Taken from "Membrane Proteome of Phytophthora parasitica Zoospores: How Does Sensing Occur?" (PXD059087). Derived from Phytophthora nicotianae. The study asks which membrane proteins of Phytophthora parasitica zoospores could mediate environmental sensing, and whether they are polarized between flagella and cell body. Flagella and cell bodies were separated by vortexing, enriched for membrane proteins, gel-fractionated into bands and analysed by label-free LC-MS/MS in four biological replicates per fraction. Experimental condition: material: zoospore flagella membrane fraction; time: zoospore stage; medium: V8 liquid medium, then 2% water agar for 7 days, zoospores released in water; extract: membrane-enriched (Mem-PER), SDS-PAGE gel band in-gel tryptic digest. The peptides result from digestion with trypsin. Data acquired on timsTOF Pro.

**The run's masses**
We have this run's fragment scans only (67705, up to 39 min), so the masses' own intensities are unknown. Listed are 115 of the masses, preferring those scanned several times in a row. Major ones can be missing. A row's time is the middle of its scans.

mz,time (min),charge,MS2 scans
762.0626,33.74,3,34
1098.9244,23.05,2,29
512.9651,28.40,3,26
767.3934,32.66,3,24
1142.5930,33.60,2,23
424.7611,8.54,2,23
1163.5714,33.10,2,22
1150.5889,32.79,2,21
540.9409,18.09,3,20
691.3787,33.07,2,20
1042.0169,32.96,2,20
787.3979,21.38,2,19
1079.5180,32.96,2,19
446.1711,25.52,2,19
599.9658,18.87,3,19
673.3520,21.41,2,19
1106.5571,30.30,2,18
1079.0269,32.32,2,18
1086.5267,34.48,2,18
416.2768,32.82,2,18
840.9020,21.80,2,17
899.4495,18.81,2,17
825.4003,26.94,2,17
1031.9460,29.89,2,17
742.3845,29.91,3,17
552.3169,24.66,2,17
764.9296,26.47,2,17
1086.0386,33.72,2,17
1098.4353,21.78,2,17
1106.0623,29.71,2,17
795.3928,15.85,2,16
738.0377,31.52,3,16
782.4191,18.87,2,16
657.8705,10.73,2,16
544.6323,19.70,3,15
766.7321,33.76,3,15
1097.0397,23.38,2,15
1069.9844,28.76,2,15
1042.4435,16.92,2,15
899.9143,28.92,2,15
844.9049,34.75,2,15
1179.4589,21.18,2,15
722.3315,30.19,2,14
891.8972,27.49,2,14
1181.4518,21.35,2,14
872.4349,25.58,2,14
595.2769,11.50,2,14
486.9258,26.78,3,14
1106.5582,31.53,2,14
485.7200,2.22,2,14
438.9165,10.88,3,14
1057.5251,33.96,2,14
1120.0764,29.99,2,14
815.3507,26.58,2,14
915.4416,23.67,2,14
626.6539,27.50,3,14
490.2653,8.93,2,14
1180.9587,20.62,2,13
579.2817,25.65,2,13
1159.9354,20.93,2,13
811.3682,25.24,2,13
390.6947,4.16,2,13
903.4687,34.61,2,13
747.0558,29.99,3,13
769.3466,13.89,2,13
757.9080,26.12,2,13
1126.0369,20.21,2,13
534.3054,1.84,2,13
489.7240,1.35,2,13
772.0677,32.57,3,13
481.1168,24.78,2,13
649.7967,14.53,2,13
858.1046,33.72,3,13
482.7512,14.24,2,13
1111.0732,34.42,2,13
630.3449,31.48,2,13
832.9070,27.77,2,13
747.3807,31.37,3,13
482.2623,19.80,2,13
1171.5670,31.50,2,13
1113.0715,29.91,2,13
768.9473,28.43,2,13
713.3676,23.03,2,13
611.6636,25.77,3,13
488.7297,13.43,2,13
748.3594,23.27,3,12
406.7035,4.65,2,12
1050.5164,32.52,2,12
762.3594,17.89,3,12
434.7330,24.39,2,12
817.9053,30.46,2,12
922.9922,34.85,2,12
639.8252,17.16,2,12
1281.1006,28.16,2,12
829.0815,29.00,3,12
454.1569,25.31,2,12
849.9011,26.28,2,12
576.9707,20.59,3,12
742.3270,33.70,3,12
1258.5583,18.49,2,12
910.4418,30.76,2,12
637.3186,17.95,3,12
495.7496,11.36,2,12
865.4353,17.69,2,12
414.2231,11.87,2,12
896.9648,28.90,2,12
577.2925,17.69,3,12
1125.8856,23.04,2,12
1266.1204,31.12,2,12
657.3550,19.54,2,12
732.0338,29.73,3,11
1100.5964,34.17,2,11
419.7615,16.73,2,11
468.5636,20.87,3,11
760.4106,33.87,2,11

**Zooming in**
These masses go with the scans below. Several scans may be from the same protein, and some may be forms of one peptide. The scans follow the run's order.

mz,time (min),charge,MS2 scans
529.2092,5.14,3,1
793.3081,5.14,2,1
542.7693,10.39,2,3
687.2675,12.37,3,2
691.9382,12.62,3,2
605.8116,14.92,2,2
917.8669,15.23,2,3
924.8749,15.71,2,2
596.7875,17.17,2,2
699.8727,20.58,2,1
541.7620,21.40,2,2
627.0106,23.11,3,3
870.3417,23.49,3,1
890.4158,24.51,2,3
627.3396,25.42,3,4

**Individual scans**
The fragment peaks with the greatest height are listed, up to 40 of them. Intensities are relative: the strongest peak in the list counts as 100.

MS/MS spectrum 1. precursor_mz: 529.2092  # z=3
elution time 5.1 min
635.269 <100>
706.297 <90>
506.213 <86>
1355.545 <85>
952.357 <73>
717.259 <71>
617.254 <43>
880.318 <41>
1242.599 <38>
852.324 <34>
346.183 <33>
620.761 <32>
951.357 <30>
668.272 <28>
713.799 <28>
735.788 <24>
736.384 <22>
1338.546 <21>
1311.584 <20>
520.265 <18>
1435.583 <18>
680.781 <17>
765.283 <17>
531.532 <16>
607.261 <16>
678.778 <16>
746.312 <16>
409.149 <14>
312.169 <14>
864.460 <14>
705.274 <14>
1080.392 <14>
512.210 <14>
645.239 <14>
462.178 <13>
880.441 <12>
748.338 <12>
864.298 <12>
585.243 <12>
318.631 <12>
Fragment matches:
635.27,y5
706.30,y6
506.21,y4
1355.55,y11
717.26,b6
617.25,y5-H2O
880.32,b7
852.32,y7-NH3
346.18,y3
620.76,y10++
951.36,b8
735.79,y12++
1080.39,b9
585.24,y9++
Shortlist:
  DDDAHYYAEC(+57.02)GNR	firm, 99%
Protein: Tenascin (AM587_10014420, A0A0W8DVT6)

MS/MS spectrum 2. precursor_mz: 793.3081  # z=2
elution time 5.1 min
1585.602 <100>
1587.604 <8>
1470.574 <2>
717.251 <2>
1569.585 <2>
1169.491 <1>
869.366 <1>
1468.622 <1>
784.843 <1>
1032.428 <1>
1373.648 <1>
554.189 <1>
Fragment matches:
1585.60,parent
1470.57,y12
717.25,b6
1169.49,y9
869.37,y7
1032.43,y8
554.19,b5
Shortlist:
  DDDAHYYAEC(+57.02)GNR	good, 90%
Protein: Tenascin (AM587_10014420, A0A0W8DVT6)

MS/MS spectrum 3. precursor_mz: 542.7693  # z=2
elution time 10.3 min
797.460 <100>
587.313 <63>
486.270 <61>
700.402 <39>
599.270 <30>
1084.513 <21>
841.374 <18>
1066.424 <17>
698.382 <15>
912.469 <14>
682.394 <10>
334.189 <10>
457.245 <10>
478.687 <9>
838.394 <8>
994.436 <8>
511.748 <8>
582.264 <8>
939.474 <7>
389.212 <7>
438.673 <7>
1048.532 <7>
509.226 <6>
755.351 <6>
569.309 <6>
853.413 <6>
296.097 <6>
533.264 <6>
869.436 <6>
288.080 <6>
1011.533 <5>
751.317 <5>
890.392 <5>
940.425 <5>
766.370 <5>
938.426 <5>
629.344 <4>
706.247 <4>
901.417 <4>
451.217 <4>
Fragment matches:
797.46,y7
587.31,y5
486.27,y4
700.40,y6
599.27,b6
912.47,y8
682.39,y6-H2O
389.21,y3
569.31,y5-H2O
288.08,b3
938.43,b9
Shortlist:
  GDDPLTPNQK	firm, 99%
Protein: Tenascin (AM587_10014420, A0A0W8DVT6)

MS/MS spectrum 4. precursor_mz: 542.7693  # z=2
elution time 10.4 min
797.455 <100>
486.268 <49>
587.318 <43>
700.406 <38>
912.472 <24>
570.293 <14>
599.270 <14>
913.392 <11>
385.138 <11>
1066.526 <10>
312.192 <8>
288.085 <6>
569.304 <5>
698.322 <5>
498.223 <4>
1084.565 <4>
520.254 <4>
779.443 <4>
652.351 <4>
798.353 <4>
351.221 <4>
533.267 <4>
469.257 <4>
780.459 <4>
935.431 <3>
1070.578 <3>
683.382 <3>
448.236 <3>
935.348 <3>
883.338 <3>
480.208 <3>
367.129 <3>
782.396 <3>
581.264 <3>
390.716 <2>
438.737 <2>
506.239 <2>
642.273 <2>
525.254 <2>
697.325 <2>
Same precursor as scan 3 and at about the same time. Shared peaks include that scan's b3, b6, y4, y5, y6 and y7.
Fragment matches:
797.46,y7
486.27,y4
587.32,y5
700.41,y6
570.29,y5-NH3
599.27,b6
385.14,b4
312.19,internal-PLT
288.09,b3
569.30,y5-H2O
498.22,b5
779.44,y7-H2O
683.38,y6-NH3
448.24,y8-NH3++
480.21,b5-H2O
367.13,b4-H2O
581.26,b6-H2O
390.72,y7-NH3++
Shortlist:
  GDDPLTPNQK	firm, 99%
Protein: Tenascin (AM587_10014420, A0A0W8DVT6)

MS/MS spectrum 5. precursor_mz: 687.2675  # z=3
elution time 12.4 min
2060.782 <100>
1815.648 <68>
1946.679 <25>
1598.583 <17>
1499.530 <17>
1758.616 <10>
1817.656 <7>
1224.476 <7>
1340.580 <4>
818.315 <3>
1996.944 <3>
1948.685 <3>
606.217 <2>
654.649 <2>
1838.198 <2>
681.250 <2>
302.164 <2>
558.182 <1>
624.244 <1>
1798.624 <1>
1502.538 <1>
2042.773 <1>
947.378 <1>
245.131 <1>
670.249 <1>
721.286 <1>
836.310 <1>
Fragment matches:
1815.65,y16
1946.68,y17
1598.58,y14
1499.53,y13
1758.62,y15
1224.48,y11
818.32,y7
681.25,parent-H2O+++
624.24,y5
1798.62,b16
947.38,y8
245.13,b2
670.25,y12++
721.29,b6
836.31,b7
Shortlist:
  IMGC(+57.02)VC(+57.02)DGGYEGHDC(+57.02)SSR	firm, 99%
Protein: Tenascin (AM587_10014420, A0A0W8DVT6)

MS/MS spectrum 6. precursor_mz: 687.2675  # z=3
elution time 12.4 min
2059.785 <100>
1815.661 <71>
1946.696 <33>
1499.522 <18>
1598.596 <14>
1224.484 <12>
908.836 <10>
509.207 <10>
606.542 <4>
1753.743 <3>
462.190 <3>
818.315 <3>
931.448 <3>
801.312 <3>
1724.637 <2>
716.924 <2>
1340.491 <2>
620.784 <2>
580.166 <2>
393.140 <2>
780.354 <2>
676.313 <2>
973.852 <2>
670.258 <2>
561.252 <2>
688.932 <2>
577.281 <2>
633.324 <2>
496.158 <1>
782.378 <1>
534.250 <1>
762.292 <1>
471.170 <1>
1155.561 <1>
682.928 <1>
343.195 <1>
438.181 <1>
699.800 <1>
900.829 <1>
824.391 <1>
Same precursor as scan 5 and at about the same time. Shared peaks include that scan's y7, y11, y12++, y13, y14, y16 and y17.
Fragment matches:
2059.79,parent
1815.66,y16
1946.70,y17
1499.52,y13
1598.60,y14
1224.48,y11
509.21,y4
462.19,b4
818.32,y7
393.14,internal-DGGY
973.85,y17++
670.26,y12++
561.25,b5
Shortlist:
  IMGC(+57.02)VC(+57.02)DGGYEGHDC(+57.02)SSR	good, 90%
Protein: Tenascin (AM587_10014420, A0A0W8DVT6)

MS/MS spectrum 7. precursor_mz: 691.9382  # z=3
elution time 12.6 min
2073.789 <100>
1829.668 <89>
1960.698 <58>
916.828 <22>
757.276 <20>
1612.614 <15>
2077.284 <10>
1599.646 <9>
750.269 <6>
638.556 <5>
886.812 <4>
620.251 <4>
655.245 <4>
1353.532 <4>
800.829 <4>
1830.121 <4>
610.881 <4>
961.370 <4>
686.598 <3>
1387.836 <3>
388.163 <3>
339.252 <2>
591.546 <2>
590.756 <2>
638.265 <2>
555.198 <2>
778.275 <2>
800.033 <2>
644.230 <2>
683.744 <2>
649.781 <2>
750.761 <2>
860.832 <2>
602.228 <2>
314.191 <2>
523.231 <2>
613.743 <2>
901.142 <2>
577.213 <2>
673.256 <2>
Relative to scan 5, this peptide measures about 14.01 Da heavier. Moved by the same mass: scan 5's y5 to 638.27, y8 to 961.37, y14 to 1612.61, y16 to 1829.67, y17 to 1960.70.
Fragment matches:
2073.79,parent
1829.67,y16
1960.70,y17
757.28,y13++
1612.61,y14
886.81,y15++
620.25,y5-H2O
1353.53,y12
961.37,y8
388.16,y6++
638.27,y5
523.23,y4
Shortlist:
  IMGC(+57.02)VC(+57.02)DGGYEGHDC(+57.02)SSR(+14.02)	fair, 70%
  IMGC(+57.02)VC(+57.02)DGGYEGHD(+14.02)C(+57.02)SSR	speculative, 15%
  other	speculative, 15%
Protein: Tenascin (AM587_10014420, A0A0W8DVT6)

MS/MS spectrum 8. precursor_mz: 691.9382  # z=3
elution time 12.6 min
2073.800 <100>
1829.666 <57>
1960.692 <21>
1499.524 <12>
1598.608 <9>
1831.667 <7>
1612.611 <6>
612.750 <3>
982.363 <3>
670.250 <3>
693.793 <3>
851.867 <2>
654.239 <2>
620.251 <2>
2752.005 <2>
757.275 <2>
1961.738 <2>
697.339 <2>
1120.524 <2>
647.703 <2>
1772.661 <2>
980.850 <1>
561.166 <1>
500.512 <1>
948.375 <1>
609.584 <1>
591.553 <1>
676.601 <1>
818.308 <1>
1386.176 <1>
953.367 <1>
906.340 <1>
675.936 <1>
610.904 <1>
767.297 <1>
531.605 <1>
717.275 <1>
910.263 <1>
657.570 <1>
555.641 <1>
Fragment matches:
2073.80,parent
1829.67,y16
1960.69,y17
1612.61,y14
612.75,y11++
670.25,y12++
654.24,y17+++
757.28,y13++
1772.66,y15
980.85,y17++
591.55,y15+++
818.31,y7
906.34,y16-H2O++
717.28,b6-H2O
Shortlist:
  IMGC(+57.02)VC(+71.04)DGGYEGHDC(+57.02)SSR	tentative, 40%
  other	tentative, 60%
Protein: Tenascin (AM587_10014420, A0A0W8DVT6), if the peptide is right

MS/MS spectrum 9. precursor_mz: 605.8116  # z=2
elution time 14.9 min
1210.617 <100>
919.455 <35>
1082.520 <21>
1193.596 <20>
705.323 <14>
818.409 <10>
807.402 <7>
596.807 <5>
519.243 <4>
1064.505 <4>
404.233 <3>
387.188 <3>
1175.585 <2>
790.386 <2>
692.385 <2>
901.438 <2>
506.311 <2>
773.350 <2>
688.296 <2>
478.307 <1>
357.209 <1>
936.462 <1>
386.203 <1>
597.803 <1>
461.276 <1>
Fragment matches:
1210.62,parent
919.46,y7
1082.52,y8
705.32,y5
818.41,y6
807.40,b6
596.81,parent-H2O++
519.24,y4
1064.51,b8
387.19,y3-NH3
790.39,b6-NH3
692.39,b5
901.44,y7-H2O
688.30,y5-NH3
386.20,y3-H2O
Shortlist:
  KYTLWDQEK	firm, 99%
Protein: Tenascin (AM587_10014420, A0A0W8DVT6)

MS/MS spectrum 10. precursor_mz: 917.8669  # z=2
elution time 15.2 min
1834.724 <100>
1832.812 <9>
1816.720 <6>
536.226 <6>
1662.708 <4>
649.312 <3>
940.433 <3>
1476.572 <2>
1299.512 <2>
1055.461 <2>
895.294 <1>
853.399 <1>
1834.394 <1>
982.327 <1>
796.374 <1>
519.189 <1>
Fragment matches:
1834.72,parent
536.23,y5
649.31,y6
940.43,y9
1476.57,y13
1299.51,b12
1055.46,y10
895.29,b8
853.40,y8
982.33,b9
796.37,y7
519.19,b5
Shortlist:
  ATGEC(+57.02)TC(+57.02)DSGFIGSGC(+57.02)R	firm, 99%
Protein: Tenascin (AM587_10014420, A0A0W8DVT6)

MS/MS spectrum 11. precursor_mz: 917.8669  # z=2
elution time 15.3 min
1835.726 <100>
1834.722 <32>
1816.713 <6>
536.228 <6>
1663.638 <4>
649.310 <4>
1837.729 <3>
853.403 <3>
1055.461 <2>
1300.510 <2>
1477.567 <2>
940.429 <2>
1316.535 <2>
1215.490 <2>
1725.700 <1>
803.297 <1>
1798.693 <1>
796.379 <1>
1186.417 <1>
The same precursor as scan 10 and at about the same time. The peaks in common include scan 10's y5, y6, y7, y8, y9 and y10.
Fragment matches:
1834.72,parent
536.23,y5
649.31,y6
853.40,y8
1055.46,y10
940.43,y9
1316.54,y12
1215.49,y11
796.38,y7
1186.42,b11
Shortlist:
  ATGEC(+57.02)TC(+57.02)DSGFIGSGC(+57.02)R	good, 90%
Protein: Tenascin (AM587_10014420, A0A0W8DVT6)

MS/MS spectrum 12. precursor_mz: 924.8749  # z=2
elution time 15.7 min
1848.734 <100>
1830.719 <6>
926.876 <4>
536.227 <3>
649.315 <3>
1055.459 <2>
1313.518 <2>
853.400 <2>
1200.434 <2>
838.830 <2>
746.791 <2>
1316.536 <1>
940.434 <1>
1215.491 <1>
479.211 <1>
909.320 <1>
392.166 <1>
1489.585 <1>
Relative to scan 10, the neutral mass is about 14.02 Da heavier. Shared peaks include that scan's y5, y6, y8, y9 and y10. Moved by the same mass: that scan's b8 to 909.32, b12 to 1313.52.
Fragment matches:
1848.73,parent
536.23,y5
649.32,y6
1055.46,y10
1313.52,b12
853.40,y8
1200.43,b11
838.83,y15++
1316.54,y12
940.43,y9
1215.49,y11
479.21,y4
909.32,b8
Shortlist:
  ATGE(+14.02)C(+57.02)TC(+57.02)DSGFIGSGC(+57.02)R	good, 85%
  other	speculative, 15%
Protein: Tenascin (AM587_10014420, A0A0W8DVT6)

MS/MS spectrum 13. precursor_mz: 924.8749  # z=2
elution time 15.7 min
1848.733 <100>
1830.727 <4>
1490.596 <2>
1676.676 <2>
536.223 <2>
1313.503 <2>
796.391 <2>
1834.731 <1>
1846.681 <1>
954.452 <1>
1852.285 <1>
Fragment matches:
1490.60,y13
1676.68,y15
536.22,y5
1313.50,b12
796.39,y7
Shortlist:
  ATGEC(+57.02)TC(+71.04)DSGFIGSGC(+57.02)R	speculative, 35%
  other	fair, 65%
Protein: Tenascin (AM587_10014420, A0A0W8DVT6), if the peptide is right

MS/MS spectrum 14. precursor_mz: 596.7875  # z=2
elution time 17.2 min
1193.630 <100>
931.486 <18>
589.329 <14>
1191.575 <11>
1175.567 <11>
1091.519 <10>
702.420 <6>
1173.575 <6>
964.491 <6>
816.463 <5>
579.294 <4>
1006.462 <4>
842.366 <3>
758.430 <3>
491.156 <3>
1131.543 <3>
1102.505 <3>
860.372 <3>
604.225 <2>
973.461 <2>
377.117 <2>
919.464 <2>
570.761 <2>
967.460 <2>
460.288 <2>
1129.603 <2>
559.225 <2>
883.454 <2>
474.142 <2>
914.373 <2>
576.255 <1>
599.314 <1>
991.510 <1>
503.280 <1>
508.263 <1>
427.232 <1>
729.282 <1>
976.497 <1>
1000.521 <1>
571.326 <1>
Fragment matches:
931.49,y8
589.33,y5
1091.52,y9
702.42,y6
816.46,y7
491.16,b4
377.12,b3
460.29,y4
571.33,y5-H2O
Shortlist:
  TC(+57.02)DNIETALR	firm, 99%
Protein: Tenascin (AM587_10014420, A0A0W8DVT6)

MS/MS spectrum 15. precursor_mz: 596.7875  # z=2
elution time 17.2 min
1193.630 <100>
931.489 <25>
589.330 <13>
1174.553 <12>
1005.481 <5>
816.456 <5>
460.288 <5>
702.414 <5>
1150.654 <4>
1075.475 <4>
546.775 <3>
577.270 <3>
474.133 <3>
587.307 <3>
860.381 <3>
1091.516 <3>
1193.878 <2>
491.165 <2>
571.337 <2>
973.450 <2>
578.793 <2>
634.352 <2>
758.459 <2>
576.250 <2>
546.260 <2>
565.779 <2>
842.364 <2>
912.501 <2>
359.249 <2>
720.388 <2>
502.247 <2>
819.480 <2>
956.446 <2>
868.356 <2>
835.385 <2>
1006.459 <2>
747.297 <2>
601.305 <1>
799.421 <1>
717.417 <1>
Same precursor as scan 14 and at about the same time. Recurring here: scan 14's y4, y5, y6, y7, y8 and y9.
Fragment matches:
931.49,y8
589.33,y5
816.46,y7
460.29,y4
702.41,y6
474.13,b4-NH3
1091.52,y9
546.26,y9++
Shortlist:
  TC(+57.02)DNIETALR	firm, 99%
Protein: Tenascin (AM587_10014420, A0A0W8DVT6)

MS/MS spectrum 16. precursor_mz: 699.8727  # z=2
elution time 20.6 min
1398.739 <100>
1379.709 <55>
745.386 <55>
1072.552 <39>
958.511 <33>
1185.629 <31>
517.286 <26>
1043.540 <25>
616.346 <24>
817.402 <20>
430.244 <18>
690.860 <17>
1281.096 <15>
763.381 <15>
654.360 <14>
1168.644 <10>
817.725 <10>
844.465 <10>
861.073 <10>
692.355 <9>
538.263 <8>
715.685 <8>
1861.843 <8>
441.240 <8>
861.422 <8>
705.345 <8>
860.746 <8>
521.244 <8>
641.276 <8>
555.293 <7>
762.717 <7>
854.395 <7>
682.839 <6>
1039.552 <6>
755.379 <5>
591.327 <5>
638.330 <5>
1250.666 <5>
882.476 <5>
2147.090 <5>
Fragment matches:
1398.74,parent
745.39,y7
1072.55,y10
958.51,y9
1185.63,y11
517.29,y5
616.35,y6
430.24,y4
690.86,parent-H2O++
654.36,b6
844.47,y8
538.26,b5-NH3
441.24,b4
555.29,b5
882.48,b8
Shortlist:
  NVLNNVEVSPASR	firm, 99%
Protein: Tenascin (AM587_10014420, A0A0W8DVT6)

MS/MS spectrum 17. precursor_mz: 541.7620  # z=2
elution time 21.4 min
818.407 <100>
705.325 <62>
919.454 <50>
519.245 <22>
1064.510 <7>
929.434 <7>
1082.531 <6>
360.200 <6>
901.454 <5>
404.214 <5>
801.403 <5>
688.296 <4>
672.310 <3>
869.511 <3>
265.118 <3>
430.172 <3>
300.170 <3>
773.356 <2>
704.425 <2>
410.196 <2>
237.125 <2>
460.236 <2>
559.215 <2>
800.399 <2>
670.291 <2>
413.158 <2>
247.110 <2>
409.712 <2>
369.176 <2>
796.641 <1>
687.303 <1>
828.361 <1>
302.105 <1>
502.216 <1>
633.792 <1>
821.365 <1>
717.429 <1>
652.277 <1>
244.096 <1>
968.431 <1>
Against scan 9, the neutral mass is about 128.10 Da lighter. Recurring here: scan 9's y4, y5, y6 and y7.
Fragment matches:
818.41,y6
705.33,y5
919.45,y7
519.25,y4
360.20,b3-H2O
901.45,y7-H2O
404.21,y3
688.30,y5-NH3
265.12,b2
430.17,internal-WDQ
300.17,internal-LW
237.13,a2
460.24,y7++
559.22,internal-WDQE
800.40,y6-H2O
247.11,b2-H2O
409.71,y6++
687.30,y5-H2O
502.22,y4-NH3
244.10,internal-DQ
Shortlist:
  YTLWDQEK	firm, 99%
Protein: Tenascin (AM587_10014420, A0A0W8DVT6)

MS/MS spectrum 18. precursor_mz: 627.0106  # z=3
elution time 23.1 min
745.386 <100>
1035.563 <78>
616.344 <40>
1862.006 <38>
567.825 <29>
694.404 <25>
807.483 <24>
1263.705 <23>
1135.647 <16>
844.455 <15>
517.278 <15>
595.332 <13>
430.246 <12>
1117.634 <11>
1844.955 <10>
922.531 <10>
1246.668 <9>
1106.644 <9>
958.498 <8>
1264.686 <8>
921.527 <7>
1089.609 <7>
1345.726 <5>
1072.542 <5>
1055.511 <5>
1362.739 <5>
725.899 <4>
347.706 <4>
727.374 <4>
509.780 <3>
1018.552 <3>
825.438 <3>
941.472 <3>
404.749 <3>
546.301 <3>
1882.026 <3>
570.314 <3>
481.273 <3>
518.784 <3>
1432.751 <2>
Relative to scan 16, the neutral mass is about 480.28 Da heavier. Recurring here: scan 16's y4, y5, y6, y7, y8, y9 and y10. Moved by the same mass: scan 16's b4 to 921.53 (b8 here), b5 to 1035.56 (b9 here), b8 to 1362.74 (b12 here).
Fragment matches:
745.39,y7
1035.56,b9
616.34,y6
567.83,b10++
694.40,b6
807.48,b7
1263.71,b11
844.46,y8
517.28,y5
595.33,b5
430.25,y4
1246.67,b11-NH3
958.50,y9
921.53,b8
1345.73,b12-NH3
1072.54,y10
1055.51,y10-NH3
1362.74,b12
347.71,b6++
727.37,y7-H2O
509.78,b9-NH3++
1018.55,b9-NH3
941.47,y9-NH3
1432.75,b13-NH3
Shortlist:
  RLPNNVLNNVEVSPASR	firm, 99%
Protein: Tenascin (AM587_10014420, A0A0W8DVT6)

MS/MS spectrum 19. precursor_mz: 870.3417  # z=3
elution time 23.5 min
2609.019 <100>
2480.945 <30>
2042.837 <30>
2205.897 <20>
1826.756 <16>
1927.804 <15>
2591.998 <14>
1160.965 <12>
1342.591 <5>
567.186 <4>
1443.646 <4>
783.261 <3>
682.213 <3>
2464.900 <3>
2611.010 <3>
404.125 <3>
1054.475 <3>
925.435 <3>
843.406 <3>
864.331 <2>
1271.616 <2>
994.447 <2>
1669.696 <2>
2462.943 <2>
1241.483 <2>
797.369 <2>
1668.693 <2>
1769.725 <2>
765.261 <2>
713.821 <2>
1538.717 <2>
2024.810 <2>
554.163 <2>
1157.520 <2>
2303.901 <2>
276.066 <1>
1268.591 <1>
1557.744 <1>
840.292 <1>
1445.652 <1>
Fragment matches:
2609.02,parent
2480.95,y21
2042.84,y18
2205.90,y19
1826.76,y16
1927.80,y17
1160.97,y20++
567.19,b5
783.26,b7
682.21,b6
404.13,b4
864.33,parent-H2O+++
1669.70,y14 isotope
2462.94,y21-H2O
1668.69,y14
1769.73,y15
765.26,b7-H2O
2024.81,y18-H2O
2303.90,y20-NH3
276.07,internal-C(+57.02)D
840.29,b8
Shortlist:
  GAC(+57.02)DYDTGTC(+57.02)EC(+57.02)FAGHMGLAC(+57.02)QK	good, 90%
Protein: Tenascin (AM587_10014420, A0A0W8DVT6)
Probably mixed in: HHQTYVNNYNATLEQYAEAESK, 3+, precursor 870.73. Ions: y7 797.37, y8 925.44, y9 1054.48, b9 1157.52, b12 1443.65

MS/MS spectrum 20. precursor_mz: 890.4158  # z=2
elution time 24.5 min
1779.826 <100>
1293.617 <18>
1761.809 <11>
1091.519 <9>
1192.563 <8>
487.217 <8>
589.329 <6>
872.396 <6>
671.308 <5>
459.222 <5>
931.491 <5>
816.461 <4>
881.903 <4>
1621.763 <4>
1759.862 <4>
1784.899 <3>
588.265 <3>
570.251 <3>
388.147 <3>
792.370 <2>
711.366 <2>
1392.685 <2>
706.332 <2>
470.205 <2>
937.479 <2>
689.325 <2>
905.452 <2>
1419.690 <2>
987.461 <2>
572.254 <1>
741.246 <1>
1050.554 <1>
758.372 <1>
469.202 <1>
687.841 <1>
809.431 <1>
Against scan 14, the neutral mass is about 587.26 Da heavier. Shared peaks include scan 14's y5, y7, y8 and y9.
Fragment matches:
1779.83,parent
1293.62,y11
1091.52,y9
1192.56,y10
487.22,b5
589.33,y5
671.31,b7-H2O
459.22,a5
931.49,y8
816.46,y7
881.90,parent-NH3++
1621.76,y14
588.27,b6
570.25,b6-H2O
388.15,b4
1392.69,y12
469.20,b5-H2O
687.84,y12-H2O++
Shortlist:
  GTNDVTTC(+57.02)DNIETALR	firm, 99%
Protein: Tenascin (AM587_10014420, A0A0W8DVT6)

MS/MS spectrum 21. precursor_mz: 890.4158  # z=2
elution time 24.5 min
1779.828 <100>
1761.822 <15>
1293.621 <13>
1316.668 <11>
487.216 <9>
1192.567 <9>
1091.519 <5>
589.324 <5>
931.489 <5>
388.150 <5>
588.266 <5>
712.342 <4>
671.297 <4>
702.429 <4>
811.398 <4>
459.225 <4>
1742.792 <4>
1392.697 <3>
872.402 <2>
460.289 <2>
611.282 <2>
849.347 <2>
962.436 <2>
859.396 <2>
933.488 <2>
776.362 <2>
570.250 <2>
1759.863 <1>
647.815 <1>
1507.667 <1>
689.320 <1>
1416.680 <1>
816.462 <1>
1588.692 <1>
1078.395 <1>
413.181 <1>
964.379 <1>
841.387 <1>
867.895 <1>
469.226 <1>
The same precursor as scan 20 and at about the same time. Recurring here: that scan's b6, y5, y7, y8, y9, y10, y11 and y12.
Fragment matches:
1779.83,parent
1293.62,y11
487.22,b5
1192.57,y10
1091.52,y9
589.32,y5
931.49,y8
388.15,b4
588.27,b6
671.30,b7-H2O
702.43,y6
811.40,y14++
459.23,a5
1392.70,y12
460.29,y4
849.35,b8
570.25,b6-H2O
689.32,b7
816.46,y7
1588.69,b15-NH3
964.38,b9
Shortlist:
  GTNDVTTC(+57.02)DNIETALR	firm, 99%
Protein: Tenascin (AM587_10014420, A0A0W8DVT6)

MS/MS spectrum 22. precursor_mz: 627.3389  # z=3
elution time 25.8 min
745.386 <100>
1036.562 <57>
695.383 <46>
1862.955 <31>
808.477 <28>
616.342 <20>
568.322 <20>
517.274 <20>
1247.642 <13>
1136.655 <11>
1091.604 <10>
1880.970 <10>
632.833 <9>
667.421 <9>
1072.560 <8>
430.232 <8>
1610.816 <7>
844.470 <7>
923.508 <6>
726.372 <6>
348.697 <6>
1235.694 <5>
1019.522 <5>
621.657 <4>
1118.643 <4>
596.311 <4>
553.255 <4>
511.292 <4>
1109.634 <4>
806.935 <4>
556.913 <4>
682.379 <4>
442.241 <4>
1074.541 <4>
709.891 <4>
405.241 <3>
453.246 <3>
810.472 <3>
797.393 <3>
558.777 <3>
Relative to scan 18, the neutral mass is about 0.98 Da heavier. Shared peaks include that scan's y5, y6 and y7. Shifted by that mass, divided by the ion's charge: scan 18's b5 to 596.31, b6 to 695.38, b7 to 808.48, b9 to 1036.56, b10++ to 568.32.
Fragment matches:
745.39,y7
1036.56,b9
695.38,b6
808.48,b7
616.34,y6
568.32,b10++
517.27,y5
1247.64,b11-NH3
632.83,b11++
1610.82,y15
1019.52,b9-NH3
621.66,parent-NH3+++
596.31,b5
682.38,b12++
453.25,b8-NH3++
797.39,y15-NH3++
Shortlist:
  RLPNN(+0.98)VLNNVEVSPASR	tentative, 55%
  RLPN(+0.98)NVLNNVEVSPASR	tentative, 45%
Protein: Tenascin (AM587_10014420, A0A0W8DVT6)

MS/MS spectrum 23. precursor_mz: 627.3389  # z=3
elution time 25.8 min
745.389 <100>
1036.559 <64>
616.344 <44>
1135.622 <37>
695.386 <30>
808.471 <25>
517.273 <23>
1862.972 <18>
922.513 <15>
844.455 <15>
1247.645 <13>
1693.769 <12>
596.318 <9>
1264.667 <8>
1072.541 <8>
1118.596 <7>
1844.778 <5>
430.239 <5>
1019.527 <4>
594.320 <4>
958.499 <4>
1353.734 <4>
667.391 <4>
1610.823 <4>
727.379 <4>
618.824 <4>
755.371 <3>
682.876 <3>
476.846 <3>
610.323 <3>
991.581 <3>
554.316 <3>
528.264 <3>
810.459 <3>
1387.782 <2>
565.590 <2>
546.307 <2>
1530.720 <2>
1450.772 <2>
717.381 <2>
Against scan 18, the neutral mass is about 0.98 Da heavier. Recurring here: that scan's y4, y5, y6, y7, y8, y9 and y10. Moved by the same mass: scan 18's b5 to 596.32, b6 to 695.39, b7 to 808.47, b8 to 922.51, b9 to 1036.56.
Fragment matches:
745.39,y7
1036.56,b9
616.34,y6
1135.62,b10
695.39,b6
808.47,b7
517.27,y5
922.51,b8
844.46,y8
1247.65,b11-NH3
596.32,b5
1264.67,b11
1072.54,y10
1118.60,b10-NH3
430.24,y4
1019.53,b9-NH3
958.50,y9
667.39,a6
1610.82,y15
727.38,y7-H2O
528.26,y10-NH3++
1450.77,b13
717.38,b13-NH3++
Shortlist:
  RLPNN(+0.98)VLNNVEVSPASR	tentative, 55%
  RLPN(+0.98)NVLNNVEVSPASR	tentative, 40%
Protein: Tenascin (AM587_10014420, A0A0W8DVT6)

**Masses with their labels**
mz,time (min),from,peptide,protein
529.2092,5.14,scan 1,DDDAHYYAEC(+57.02)GNR,Tenascin (A0A0W8DVT6)
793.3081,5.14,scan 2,DDDAHYYAEC(+57.02)GNR,Tenascin (A0A0W8DVT6)
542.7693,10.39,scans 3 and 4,GDDPLTPNQK,Tenascin (A0A0W8DVT6)
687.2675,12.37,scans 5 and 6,IMGC(+57.02)VC(+57.02)DGGYEGHDC(+57.02)SSR,Tenascin (A0A0W8DVT6)
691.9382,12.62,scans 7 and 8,IMGC(+57.02)VC(+57.02)DGGYEGHDC(+57.02)SSR(+14.02) (site uncertain),Tenascin (A0A0W8DVT6)
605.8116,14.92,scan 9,KYTLWDQEK,Tenascin (A0A0W8DVT6)
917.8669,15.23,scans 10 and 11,ATGEC(+57.02)TC(+57.02)DSGFIGSGC(+57.02)R,Tenascin (A0A0W8DVT6)
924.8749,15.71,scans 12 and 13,ATGE(+14.02)C(+57.02)TC(+57.02)DSGFIGSGC(+57.02)R,Tenascin (A0A0W8DVT6)
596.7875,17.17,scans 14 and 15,TC(+57.02)DNIETALR,Tenascin (A0A0W8DVT6)
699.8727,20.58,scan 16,NVLNNVEVSPASR,Tenascin (A0A0W8DVT6)
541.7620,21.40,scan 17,YTLWDQEK,Tenascin (A0A0W8DVT6)
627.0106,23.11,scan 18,RLPNNVLNNVEVSPASR,Tenascin (A0A0W8DVT6)
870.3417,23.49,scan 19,GAC(+57.02)DYDTGTC(+57.02)EC(+57.02)FAGHMGLAC(+57.02)QK,Tenascin (A0A0W8DVT6)
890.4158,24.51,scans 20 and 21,GTNDVTTC(+57.02)DNIETALR,Tenascin (A0A0W8DVT6)
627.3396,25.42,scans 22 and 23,RLPNN(+0.98)VLNNVEVSPASR (site uncertain),Tenascin (A0A0W8DVT6)

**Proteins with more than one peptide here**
- Scans 1, 2, 3, 4, 5, 6, 7, 9, 10, 11, 12, 14, 15, 16, 17, 18, 19, 20, 21, 22 and 23: 11 peptides of Tenascin (AM587_10014420, A0A0W8DVT6). These scans cover residues 304-316, 322-338, 374-400, 405-414, 453-485 and 601-623 of its 628 residues. Scans 8 and 13 may belong here too.